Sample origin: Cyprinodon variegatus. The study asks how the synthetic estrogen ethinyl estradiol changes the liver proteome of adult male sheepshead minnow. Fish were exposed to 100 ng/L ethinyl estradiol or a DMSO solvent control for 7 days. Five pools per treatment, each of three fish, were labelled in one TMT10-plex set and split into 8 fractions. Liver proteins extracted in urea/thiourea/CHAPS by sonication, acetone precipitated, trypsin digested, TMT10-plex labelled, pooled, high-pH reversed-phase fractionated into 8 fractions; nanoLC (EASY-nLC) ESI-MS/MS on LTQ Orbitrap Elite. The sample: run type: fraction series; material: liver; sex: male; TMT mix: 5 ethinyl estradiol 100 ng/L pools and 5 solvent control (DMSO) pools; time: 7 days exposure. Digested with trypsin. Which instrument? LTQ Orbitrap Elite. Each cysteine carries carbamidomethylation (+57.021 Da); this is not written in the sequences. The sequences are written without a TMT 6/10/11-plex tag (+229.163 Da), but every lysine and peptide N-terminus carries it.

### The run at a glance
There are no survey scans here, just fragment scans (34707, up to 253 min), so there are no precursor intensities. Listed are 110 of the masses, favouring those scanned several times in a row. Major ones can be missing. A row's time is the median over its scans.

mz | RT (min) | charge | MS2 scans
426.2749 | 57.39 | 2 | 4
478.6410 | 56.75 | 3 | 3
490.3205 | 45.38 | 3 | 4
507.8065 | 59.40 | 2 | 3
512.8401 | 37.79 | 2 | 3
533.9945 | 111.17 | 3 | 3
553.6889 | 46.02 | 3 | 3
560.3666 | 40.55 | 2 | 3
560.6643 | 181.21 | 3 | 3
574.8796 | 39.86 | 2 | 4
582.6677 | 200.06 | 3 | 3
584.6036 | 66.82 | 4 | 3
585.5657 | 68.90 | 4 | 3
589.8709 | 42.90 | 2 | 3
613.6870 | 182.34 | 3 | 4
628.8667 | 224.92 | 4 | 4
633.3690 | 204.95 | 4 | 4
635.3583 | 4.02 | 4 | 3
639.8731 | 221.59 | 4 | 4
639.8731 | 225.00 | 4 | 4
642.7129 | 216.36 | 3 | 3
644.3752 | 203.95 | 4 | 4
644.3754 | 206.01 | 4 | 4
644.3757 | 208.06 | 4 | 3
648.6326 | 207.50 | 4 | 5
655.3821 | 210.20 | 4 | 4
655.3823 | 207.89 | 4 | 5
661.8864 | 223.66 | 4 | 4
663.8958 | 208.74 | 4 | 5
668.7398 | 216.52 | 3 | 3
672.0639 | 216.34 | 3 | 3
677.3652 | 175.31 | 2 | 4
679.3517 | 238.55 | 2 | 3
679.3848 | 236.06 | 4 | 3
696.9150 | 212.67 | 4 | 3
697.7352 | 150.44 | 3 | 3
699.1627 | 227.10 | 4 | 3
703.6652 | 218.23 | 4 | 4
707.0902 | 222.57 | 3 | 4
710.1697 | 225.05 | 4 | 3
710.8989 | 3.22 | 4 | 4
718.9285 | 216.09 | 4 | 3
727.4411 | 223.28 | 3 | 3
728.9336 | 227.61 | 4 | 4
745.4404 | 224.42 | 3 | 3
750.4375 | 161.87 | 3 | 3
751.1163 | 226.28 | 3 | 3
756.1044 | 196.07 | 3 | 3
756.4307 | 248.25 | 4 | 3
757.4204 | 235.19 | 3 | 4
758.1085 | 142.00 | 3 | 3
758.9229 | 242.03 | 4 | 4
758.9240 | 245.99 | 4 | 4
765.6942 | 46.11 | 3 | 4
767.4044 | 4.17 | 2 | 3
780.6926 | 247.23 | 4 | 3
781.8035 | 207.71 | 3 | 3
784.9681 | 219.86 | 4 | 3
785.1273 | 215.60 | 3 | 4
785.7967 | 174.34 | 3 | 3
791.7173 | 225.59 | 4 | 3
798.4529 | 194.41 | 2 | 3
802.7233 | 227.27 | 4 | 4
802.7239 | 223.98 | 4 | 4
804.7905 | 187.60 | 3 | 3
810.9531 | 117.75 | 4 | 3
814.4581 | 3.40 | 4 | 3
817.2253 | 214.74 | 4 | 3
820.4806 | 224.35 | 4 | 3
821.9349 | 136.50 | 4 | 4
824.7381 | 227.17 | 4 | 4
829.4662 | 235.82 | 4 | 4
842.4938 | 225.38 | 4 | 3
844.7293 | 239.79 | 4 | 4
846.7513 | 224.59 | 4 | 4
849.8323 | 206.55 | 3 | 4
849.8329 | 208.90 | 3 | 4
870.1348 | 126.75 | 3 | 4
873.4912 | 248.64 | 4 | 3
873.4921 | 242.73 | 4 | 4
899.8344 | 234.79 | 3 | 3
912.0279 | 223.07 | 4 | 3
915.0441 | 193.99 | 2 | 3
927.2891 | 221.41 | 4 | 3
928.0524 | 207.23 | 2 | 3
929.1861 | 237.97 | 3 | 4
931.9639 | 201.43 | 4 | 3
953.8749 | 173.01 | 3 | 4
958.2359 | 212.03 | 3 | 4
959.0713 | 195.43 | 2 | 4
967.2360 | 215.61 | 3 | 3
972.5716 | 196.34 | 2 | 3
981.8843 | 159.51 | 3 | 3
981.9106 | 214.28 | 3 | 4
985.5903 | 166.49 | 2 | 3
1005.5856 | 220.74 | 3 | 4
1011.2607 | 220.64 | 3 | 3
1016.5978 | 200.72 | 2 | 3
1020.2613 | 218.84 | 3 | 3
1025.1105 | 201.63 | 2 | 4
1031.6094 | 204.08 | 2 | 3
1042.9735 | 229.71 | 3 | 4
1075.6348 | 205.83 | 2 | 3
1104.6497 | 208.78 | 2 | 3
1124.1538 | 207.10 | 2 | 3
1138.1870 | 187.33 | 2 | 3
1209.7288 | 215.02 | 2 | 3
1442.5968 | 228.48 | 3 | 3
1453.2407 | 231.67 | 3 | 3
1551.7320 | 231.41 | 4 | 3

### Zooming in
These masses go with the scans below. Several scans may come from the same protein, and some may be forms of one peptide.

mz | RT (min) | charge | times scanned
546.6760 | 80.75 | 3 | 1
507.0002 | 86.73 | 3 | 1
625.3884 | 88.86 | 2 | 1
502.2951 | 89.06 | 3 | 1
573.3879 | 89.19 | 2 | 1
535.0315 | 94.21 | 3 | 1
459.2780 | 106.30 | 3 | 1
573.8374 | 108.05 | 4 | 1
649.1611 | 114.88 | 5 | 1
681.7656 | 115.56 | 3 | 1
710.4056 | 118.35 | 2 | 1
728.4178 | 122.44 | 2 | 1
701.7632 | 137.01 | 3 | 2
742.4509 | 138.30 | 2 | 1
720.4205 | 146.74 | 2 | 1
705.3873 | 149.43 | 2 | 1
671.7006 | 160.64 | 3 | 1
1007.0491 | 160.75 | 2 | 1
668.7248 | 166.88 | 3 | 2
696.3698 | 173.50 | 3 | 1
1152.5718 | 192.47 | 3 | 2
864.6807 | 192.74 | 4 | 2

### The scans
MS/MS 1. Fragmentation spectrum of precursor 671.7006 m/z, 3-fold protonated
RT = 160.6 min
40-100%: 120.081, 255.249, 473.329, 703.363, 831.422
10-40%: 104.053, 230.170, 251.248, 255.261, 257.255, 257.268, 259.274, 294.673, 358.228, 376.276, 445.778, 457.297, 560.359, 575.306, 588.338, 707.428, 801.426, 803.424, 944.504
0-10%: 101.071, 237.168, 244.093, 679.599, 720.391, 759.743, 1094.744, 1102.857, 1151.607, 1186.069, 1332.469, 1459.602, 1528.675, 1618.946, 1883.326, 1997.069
Candidates, best first:
* QVMDQIASGFFSPK [99%]
Peak assignments: imm(Q) 101.071, imm(M) 104.053, imm(F) 120.081, whole tag 230.170, y2++ 237.168, int(DQ) 244.093, b1 358.228, y1 376.276, b2 457.297, y2 473.329, y3 560.359, b3 588.338, b4 703.363, y4 707.428, a5 803.424, b5 831.422, b6 944.504

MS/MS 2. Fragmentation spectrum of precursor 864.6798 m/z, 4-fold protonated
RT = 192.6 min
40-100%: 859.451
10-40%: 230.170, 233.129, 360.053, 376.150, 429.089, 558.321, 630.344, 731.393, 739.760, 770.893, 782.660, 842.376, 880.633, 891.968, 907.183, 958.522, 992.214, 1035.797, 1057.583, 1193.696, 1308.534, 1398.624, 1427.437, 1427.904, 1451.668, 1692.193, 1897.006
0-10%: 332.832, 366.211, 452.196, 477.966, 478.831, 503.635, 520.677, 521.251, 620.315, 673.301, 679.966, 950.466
Candidates, best first:
* WVDTQVVLAMPYDTPIPGYMNNTVNTMR [90%]
Peak assignments: whole tag 230.170, int(PYD) 376.150, y4 521.251, y5 620.315, b3 630.344, b4 731.393, b5 859.451, b6 958.522, b7 1057.583

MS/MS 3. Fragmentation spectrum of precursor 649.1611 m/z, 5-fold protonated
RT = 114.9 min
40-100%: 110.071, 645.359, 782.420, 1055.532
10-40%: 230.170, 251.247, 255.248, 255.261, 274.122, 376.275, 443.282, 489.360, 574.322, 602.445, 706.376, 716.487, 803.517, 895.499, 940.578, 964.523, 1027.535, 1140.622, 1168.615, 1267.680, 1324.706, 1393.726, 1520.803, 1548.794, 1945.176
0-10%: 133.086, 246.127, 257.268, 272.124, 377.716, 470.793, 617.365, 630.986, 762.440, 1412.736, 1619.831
Candidates, best first:
* VNMAHLCIVGSHAVNGVAQIHSNIIK with an M+1 precursor [90%]
Peak assignments: imm(H) 110.071, whole tag 230.170, int(LC-CO) 246.127, int(LC) 274.122, y1 376.275, b2 443.282, y6++ 470.793, y2 489.360, b3 574.322, y3 602.445, a4 617.365, b4 645.359, b11++ 706.376, y4 716.487, b5 782.420, y5 803.517, b6 895.499, y6 940.578, a7 1027.535, b7 1055.532, a8 1140.622, b8 1168.615, b9 1267.680, b10 1324.706, b11-H2O 1393.726, a12 1520.803, b12 1548.794, b13 1619.831

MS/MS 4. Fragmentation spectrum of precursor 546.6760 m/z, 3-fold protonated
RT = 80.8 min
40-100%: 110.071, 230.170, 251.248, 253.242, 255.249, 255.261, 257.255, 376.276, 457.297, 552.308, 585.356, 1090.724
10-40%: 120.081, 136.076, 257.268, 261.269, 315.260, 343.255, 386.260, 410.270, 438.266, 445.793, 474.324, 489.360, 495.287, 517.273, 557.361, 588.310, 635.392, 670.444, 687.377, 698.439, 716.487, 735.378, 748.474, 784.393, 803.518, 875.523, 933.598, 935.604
Candidates, best first:
* GVAQIHSNIIK [99%]
Peak assignments: imm(H) 110.071, whole tag 230.170, y1 376.276, b2 386.260, b3 457.297, y2 489.360, a4 557.361, b4 585.356, a5 670.444, b5 698.439, y4 716.487, y5 803.518

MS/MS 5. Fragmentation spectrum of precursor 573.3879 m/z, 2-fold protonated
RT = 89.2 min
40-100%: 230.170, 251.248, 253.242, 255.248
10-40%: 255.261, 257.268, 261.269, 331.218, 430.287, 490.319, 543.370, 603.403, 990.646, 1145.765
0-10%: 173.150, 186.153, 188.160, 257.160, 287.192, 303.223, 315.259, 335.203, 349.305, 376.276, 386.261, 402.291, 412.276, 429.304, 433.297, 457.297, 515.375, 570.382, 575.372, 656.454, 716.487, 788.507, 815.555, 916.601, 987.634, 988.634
Candidates, best first:
* TVIIGGK [95%]
Peak assignments: whole tag 230.170, a1 303.223, b1 331.218, y1 376.276, a2 402.291, b2-H2O 412.276, b2 430.287, y2 433.297, y3 490.319, a3 515.375, b3 543.370, y4 603.403, b4 656.454, y5 716.487, y6 815.555, p 1145.765

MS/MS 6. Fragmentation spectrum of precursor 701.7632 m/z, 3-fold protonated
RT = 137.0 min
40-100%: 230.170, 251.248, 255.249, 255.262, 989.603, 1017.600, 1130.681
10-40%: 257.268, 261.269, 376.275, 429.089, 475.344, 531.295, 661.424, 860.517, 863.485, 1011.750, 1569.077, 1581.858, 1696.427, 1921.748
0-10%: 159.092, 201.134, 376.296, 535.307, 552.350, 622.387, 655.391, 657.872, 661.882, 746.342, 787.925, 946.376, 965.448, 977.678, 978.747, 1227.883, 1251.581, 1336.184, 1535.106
Candidates, best first:
* KTEAELIAQWVK [90%]
Peak assignments: imm(W) 159.092, whole tag 230.170, y1 376.275, y2 475.344, b7++ 622.387, y3 661.424, y5 860.517, a5 989.603, b5 1017.600, b6 1130.681

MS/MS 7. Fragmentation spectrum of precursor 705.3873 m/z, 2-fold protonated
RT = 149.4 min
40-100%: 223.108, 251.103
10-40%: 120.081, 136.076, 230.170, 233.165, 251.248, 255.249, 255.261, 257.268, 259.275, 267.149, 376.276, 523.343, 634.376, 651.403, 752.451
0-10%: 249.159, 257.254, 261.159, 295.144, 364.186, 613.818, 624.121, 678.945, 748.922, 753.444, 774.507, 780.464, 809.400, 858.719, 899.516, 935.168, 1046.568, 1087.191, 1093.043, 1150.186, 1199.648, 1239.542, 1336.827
Candidates, best first: unidentified

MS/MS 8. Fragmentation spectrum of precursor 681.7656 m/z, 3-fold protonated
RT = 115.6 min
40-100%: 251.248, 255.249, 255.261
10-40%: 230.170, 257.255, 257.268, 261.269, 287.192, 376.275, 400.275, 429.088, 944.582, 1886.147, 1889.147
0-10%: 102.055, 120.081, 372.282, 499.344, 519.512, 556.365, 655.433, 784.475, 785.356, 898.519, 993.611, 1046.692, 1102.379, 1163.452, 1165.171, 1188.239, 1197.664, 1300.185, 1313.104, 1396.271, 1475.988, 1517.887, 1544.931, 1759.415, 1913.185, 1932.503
Candidates, best first:
* GIVGVENVAELKK [99%]
Peak assignments: imm(E) 102.055, whole tag 230.170, b1 287.192, a2 372.282, y1 376.275, b2 400.275, b3 499.344, b4 556.365, b5 655.433, b6 784.475, b7 898.519, y5 1046.692, b10 1197.664, y10 1544.931

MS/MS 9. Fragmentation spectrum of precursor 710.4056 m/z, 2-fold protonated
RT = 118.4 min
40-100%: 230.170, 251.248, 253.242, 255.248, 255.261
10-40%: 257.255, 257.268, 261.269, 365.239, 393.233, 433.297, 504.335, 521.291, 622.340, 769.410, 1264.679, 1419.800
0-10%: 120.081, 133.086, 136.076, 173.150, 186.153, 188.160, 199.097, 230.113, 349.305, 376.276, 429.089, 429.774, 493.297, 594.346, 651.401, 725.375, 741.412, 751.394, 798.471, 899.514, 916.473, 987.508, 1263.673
Candidates, best first:
* YQTFFAGK [99%]
Peak assignments: imm(F) 120.081, imm(Y) 136.076, whole tag 230.170, a1 365.239, y1 376.276, b1 393.233, y2 433.297, a2 493.297, y3 504.335, b2 521.291, a3 594.346, b3 622.340, y4 651.401, a4 741.412, b4-H2O 751.394, b4 769.410, y5 798.471, y6 899.514, b5 916.473, b6 987.508, p 1419.800

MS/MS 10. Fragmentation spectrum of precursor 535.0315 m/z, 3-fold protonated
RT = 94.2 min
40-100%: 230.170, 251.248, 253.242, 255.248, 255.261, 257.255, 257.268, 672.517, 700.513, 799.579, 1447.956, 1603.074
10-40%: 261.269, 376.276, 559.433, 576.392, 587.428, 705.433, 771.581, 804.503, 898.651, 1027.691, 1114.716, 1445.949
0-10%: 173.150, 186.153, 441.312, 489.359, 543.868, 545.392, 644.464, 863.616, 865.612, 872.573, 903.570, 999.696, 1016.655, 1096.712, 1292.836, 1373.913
Candidates, best first:
* KLVVESIK [99%]
Peak assignments: whole tag 230.170, y1 376.276, b4-NH3++ 441.312, y2 489.359, a1 559.433, y3 576.392, b1 587.428, a2 672.517, b2 700.513, y4 705.433, a3 771.581, b3 799.579, y5 804.503, b4 898.651, y6 903.570, a5 999.696, y7 1016.655, b5 1027.691, b6-H2O 1096.712, b6 1114.716, p 1603.074

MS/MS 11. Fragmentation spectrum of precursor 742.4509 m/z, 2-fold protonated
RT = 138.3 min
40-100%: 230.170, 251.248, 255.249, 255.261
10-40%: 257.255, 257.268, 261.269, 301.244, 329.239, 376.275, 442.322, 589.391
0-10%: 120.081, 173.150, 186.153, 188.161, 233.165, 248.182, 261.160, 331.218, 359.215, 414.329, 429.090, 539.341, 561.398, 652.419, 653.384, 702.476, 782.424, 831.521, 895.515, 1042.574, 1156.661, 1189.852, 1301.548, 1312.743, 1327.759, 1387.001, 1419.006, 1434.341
Candidates, best first:
* VIFLENYK [99%]
Peak assignments: imm(F) 120.081, whole tag 230.170, a1 301.244, b1 329.239, y1 376.275, a2 414.329, b2 442.322, y2 539.341, a3 561.398, b3 589.391, y3 653.384, b4 702.476, y4 782.424, b5 831.521, y5 895.515, y6 1042.574

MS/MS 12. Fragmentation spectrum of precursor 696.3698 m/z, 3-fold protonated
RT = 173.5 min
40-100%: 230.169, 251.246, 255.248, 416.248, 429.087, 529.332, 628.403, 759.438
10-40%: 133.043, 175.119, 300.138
Candidates, best first:
* WLVMCNPGLAEVIAER [90%]
Peak assignments: imm(C(cam)) 133.043, y1 175.119, whole tag 230.169, b1 416.248, b2 529.332, b3 628.403, b4 759.438

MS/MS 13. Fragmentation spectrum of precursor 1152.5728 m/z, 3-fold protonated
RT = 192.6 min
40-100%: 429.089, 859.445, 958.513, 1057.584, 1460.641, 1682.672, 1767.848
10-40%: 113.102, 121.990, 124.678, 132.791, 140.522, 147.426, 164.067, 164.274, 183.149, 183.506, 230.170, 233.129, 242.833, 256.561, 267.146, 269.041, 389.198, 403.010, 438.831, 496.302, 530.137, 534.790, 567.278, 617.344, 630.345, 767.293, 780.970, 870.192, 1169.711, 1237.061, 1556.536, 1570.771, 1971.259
The same neutral mass as scan 2, in a different charge state and at about the same time. Recurring here: that scan's b3, b5, b6 and b7.
Candidates, best first:
* WVDTQVVLAMPYDTPIPGYMNNTVNTMR [60%]
* other [40%]
Peak assignments: whole tag 230.170, y3-H2O 389.198, b3 630.345, b5 859.445, b6 958.513, b7 1057.584

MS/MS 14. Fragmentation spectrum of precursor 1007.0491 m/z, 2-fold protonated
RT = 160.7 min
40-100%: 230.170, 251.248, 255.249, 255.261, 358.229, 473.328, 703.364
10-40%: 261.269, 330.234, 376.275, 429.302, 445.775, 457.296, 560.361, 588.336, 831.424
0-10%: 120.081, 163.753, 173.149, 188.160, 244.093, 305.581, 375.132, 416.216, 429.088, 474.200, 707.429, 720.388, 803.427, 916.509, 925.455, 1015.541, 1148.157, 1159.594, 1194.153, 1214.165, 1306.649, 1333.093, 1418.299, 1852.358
The same neutral mass as scan 1, in a different charge state and at about the same time. Recurring here: scan 1's b2, b3, b4, b5, y1, y2, y3 and y4.
Candidates, best first:
* QVMDQIASGFFSPK [99%]
Peak assignments: imm(F) 120.081, whole tag 230.170, int(DQ) 244.093, a1 330.234, b1 358.229, int(MDQ) 375.132, y1 376.275, a2 429.302, b2 457.296, y2 473.328, int(VMDQ) 474.200, y3 560.361, b3 588.336, b4 703.364, y4 707.429, a5 803.427, b5 831.424, b7 1015.541, b9 1159.594

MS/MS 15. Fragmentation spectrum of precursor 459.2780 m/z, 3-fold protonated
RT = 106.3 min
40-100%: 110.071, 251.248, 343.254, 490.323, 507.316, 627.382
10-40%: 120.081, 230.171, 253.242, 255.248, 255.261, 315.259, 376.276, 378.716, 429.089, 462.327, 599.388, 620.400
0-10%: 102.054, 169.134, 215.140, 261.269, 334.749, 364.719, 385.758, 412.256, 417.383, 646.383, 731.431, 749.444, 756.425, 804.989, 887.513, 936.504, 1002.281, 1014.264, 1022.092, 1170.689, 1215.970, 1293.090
Candidates, best first:
* IFHELMK [99%]
Peak assignments: imm(E) 102.054, imm(H) 110.071, imm(F) 120.081, whole tag 230.171, a1 315.259, b1 343.254, y1 376.276, b4++ 378.716, a2 462.327, b2 490.323, y2 507.316, a3 599.388, y3 620.400, b3 627.382, y4-H2O 731.431, y4 749.444, b4 756.425

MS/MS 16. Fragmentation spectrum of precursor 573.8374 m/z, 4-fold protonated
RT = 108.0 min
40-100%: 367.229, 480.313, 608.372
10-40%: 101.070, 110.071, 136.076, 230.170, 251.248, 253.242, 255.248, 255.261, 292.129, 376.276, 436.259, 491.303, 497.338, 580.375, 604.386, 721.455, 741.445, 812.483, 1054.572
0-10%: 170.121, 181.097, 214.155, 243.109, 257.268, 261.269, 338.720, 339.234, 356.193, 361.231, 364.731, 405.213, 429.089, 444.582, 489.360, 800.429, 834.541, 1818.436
Candidates, best first:
* HLQIIYQINQAHLDK [99%]
Peak assignments: imm(Q) 101.070, imm(H) 110.071, imm(Y) 136.076, whole tag 230.170, int(NQ) 243.109, int(YQ) 292.129, a1 339.234, int(QIN) 356.193, b4++ 361.231, b1 367.229, y1 376.276, int(IYQ) 405.213, b2 480.313, y2 491.303, a3 580.375, y3 604.386, b3 608.372, b4 721.455, y4 741.445, y5 812.483, b5 834.541

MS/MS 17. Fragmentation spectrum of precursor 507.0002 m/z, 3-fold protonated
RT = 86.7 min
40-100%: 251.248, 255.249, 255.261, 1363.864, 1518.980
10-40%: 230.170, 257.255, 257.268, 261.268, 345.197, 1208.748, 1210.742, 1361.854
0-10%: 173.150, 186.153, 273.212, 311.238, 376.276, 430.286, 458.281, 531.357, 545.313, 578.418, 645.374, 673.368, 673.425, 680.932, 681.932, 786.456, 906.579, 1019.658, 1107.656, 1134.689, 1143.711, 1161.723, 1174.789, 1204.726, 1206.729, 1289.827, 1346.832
Candidates, best first:
* DLSQLKK [90%]
Peak assignments: whole tag 230.170, b1 345.197, y1 376.276, a2 430.286, b2 458.281, y5++ 531.357, b3 545.313, a4 645.374, b4 673.368, b5 786.456, b6 1143.711, y6 1174.789, p 1518.980

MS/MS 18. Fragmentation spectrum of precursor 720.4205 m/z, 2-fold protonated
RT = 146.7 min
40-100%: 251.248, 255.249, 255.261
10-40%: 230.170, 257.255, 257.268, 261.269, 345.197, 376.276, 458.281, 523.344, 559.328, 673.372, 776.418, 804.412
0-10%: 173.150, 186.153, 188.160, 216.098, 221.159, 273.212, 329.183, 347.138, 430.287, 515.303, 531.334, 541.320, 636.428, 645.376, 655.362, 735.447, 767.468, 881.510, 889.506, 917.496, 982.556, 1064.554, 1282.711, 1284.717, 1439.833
Candidates, best first:
* DLTNMLFK [99%]
Peak assignments: whole tag 230.170, int(LTN) 329.183, b1 345.197, int(TNM) 347.138, y1 376.276, a2 430.287, b2 458.281, y2 523.344, a3 531.334, b3-H2O 541.320, b3 559.328, y3 636.428, a4 645.376, b4-H2O 655.362, b4 673.372, y4 767.468, a5 776.418, b5 804.412, y5 881.510, a6 889.506, b6 917.496, y6 982.556, b7 1064.554, p 1439.833

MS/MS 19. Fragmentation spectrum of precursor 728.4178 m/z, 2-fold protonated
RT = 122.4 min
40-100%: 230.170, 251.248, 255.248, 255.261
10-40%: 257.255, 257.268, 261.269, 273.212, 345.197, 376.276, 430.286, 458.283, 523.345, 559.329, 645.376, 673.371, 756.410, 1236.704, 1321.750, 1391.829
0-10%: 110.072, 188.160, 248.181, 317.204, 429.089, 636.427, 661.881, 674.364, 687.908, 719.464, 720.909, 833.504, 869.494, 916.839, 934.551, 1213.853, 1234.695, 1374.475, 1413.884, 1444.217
Against scan 18, this peptide measures about 15.99 Da heavier. Shared peaks include that scan's b1, b2, b3, b4, y1, y2 and y3.
Candidates, best first:
* DLTNM[Oxidation]LFK [99%]
Peak assignments: whole tag 230.170, a1 317.204, b1 345.197, y1 376.276, a2 430.286, b2 458.283, y2 523.345, b3 559.329, y3 636.427, a4 645.376, b4 673.371, y4-CH4SO 719.464, b5-CH4SO 756.410, y5-CH4SO 833.504, b6-CH4SO 869.494, y6-CH4SO 934.551

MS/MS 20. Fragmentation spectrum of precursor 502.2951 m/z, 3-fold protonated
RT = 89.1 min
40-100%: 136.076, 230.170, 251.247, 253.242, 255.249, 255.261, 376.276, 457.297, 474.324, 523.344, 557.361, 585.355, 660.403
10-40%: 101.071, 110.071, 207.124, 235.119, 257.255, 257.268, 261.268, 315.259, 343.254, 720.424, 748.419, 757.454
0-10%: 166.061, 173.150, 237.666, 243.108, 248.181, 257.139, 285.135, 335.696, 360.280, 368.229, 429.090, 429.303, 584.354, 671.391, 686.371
Candidates, best first:
* LNQYPHFK [99%]
Peak assignments: imm(Q) 101.071, imm(H) 110.071, imm(Y) 136.076, int(PH-CO) 207.124, whole tag 230.170, int(PH) 235.119, int(NQ) 243.108, int(HF-CO) 257.139, int(HF) 285.135, a1 315.259, b1 343.254, y1 376.276, a2 429.303, b2 457.297, y2 523.344, a3 557.361, b3 585.355, y3 660.403, a4 720.424, b4 748.419, y4 757.454

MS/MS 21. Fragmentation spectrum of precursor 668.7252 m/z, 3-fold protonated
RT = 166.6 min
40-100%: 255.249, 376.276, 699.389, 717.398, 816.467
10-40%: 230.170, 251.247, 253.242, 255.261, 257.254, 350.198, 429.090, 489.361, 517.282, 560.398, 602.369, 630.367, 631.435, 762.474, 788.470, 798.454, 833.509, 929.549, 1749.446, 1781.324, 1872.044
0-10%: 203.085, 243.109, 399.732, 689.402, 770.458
Candidates, best first:
* TEGLSVLNQAMAAIK [99%]
Peak assignments: int(AM) 203.085, whole tag 230.170, int(NQ) 243.109, y1 376.276, y2 489.361, b3 517.282, y3 560.398, a4 602.369, b4 630.367, y4 631.435, a5 689.402, b5-H2O 699.389, b5 717.398, y5 762.474, a6 788.470, b6-H2O 798.454, b6 816.467, y6 833.509, b7 929.549

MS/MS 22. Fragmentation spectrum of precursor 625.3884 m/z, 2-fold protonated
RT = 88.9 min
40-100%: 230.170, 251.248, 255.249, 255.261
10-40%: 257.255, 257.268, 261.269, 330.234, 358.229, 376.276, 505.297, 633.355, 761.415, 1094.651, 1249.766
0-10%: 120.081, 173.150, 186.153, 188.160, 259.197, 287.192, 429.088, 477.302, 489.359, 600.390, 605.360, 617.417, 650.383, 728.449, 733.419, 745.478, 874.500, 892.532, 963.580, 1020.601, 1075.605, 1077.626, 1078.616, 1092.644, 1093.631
Candidates, best first:
* GAFQQLK [99%]
Peak assignments: imm(F) 120.081, whole tag 230.170, a1 259.197, b1 287.192, a2 330.234, b2 358.229, y1 376.276, a3 477.302, y2 489.359, b3 505.297, y3-NH3 600.390, a4 605.360, y3 617.417, b4 633.355, y4-NH3 728.449, a5 733.419, y4 745.478, b5 761.415, b6 874.500, y6 963.580, p 1249.766

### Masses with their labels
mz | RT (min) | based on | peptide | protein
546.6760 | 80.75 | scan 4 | GVAQIHSNIIK | Alpha-1,4 glucan phosphorylase (A0A3Q2CIL7)
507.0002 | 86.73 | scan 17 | DLSQLKK | Alpha-1,4 glucan phosphorylase (A0A3Q2CIL7)
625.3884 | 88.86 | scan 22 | GAFQQLK | Dipeptidyl-peptidase 7 (A0A3Q2D890)
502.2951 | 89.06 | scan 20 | LNQYPHFK | Epoxide hydrolase (A0A3Q2G855)
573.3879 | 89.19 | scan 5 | TVIIGGK | Alpha-1,4 glucan phosphorylase (A0A3Q2CIL7)
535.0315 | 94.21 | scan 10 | KLVVESIK | Epoxide hydrolase (A0A3Q2G855)
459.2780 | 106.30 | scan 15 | IFHELMK | Epoxide hydrolase (A0A3Q2G855)
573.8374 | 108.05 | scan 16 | HLQIIYQINQAHLDK | Alpha-1,4 glucan phosphorylase (A0A3Q2CIL7)
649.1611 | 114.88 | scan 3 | VNMAHLCIVGSHAVNGVAQIHSNIIK with an M+1 precursor | Alpha-1,4 glucan phosphorylase (A0A3Q2CIL7)
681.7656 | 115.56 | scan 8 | GIVGVENVAELKK | Alpha-1,4 glucan phosphorylase (A0A3Q2CIL7)
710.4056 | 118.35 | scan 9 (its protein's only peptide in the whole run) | YQTFFAGK | Glucosamine (N-acetyl)-6-sulfatase (Sanfilippo disease IIID), b (A0A3Q2DRH2) (rests on one peptide)
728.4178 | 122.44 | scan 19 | DLTNM[Oxidation]LFK | Alpha-1,4 glucan phosphorylase (A0A3Q2CIL7)
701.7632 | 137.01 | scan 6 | KTEAELIAQWVK | Dipeptidyl-peptidase 7 (A0A3Q2D890)
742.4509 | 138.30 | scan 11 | VIFLENYK | a variant or close relative of Alpha-1,4 glucan phosphorylase (A0A3Q2CIL7)
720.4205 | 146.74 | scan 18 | DLTNMLFK | Alpha-1,4 glucan phosphorylase (A0A3Q2CIL7)
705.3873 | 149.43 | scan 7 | unassigned | -
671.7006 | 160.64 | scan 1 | QVMDQIASGFFSPK | Alpha-1,4 glucan phosphorylase (A0A3Q2CIL7)
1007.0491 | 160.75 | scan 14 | QVMDQIASGFFSPK | Alpha-1,4 glucan phosphorylase (A0A3Q2CIL7)
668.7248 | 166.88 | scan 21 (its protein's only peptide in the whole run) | TEGLSVLNQAMAAIK | Eukaryotic translation initiation factor 2 subunit 1 (A0A3Q2DRD9) (rests on one peptide)
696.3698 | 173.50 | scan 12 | WLVMCNPGLAEVIAER | a variant or close relative of Alpha-1,4 glucan phosphorylase (A0A3Q2CIL7)
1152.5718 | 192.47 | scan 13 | WVDTQVVLAMPYDTPIPGYMNNTVNTMR (uncertain) | Alpha-1,4 glucan phosphorylase (A0A3Q2CIL7), if the peptide is right
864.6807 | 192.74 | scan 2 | WVDTQVVLAMPYDTPIPGYMNNTVNTMR | Alpha-1,4 glucan phosphorylase (A0A3Q2CIL7)

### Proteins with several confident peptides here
- Scans 1, 2, 3, 4, 5, 8, 11, 12, 14, 16, 17, 18 and 19: 11 peptides of Alpha-1,4 glucan phosphorylase (A0A3Q2CIL7) or of its close relatives. Scan 13 may belong here too.
- Scans 6 and 22: 2 peptides of Dipeptidyl-peptidase 7 (A0A3Q2D890). These scans cover residues 211-217 and 452-463 of its 480 residues.
- Scans 10, 15 and 20: 3 peptides of Epoxide hydrolase (A0A3Q2G855). These scans cover residues 110-117, 204-210 and 287-294 of its 459 residues.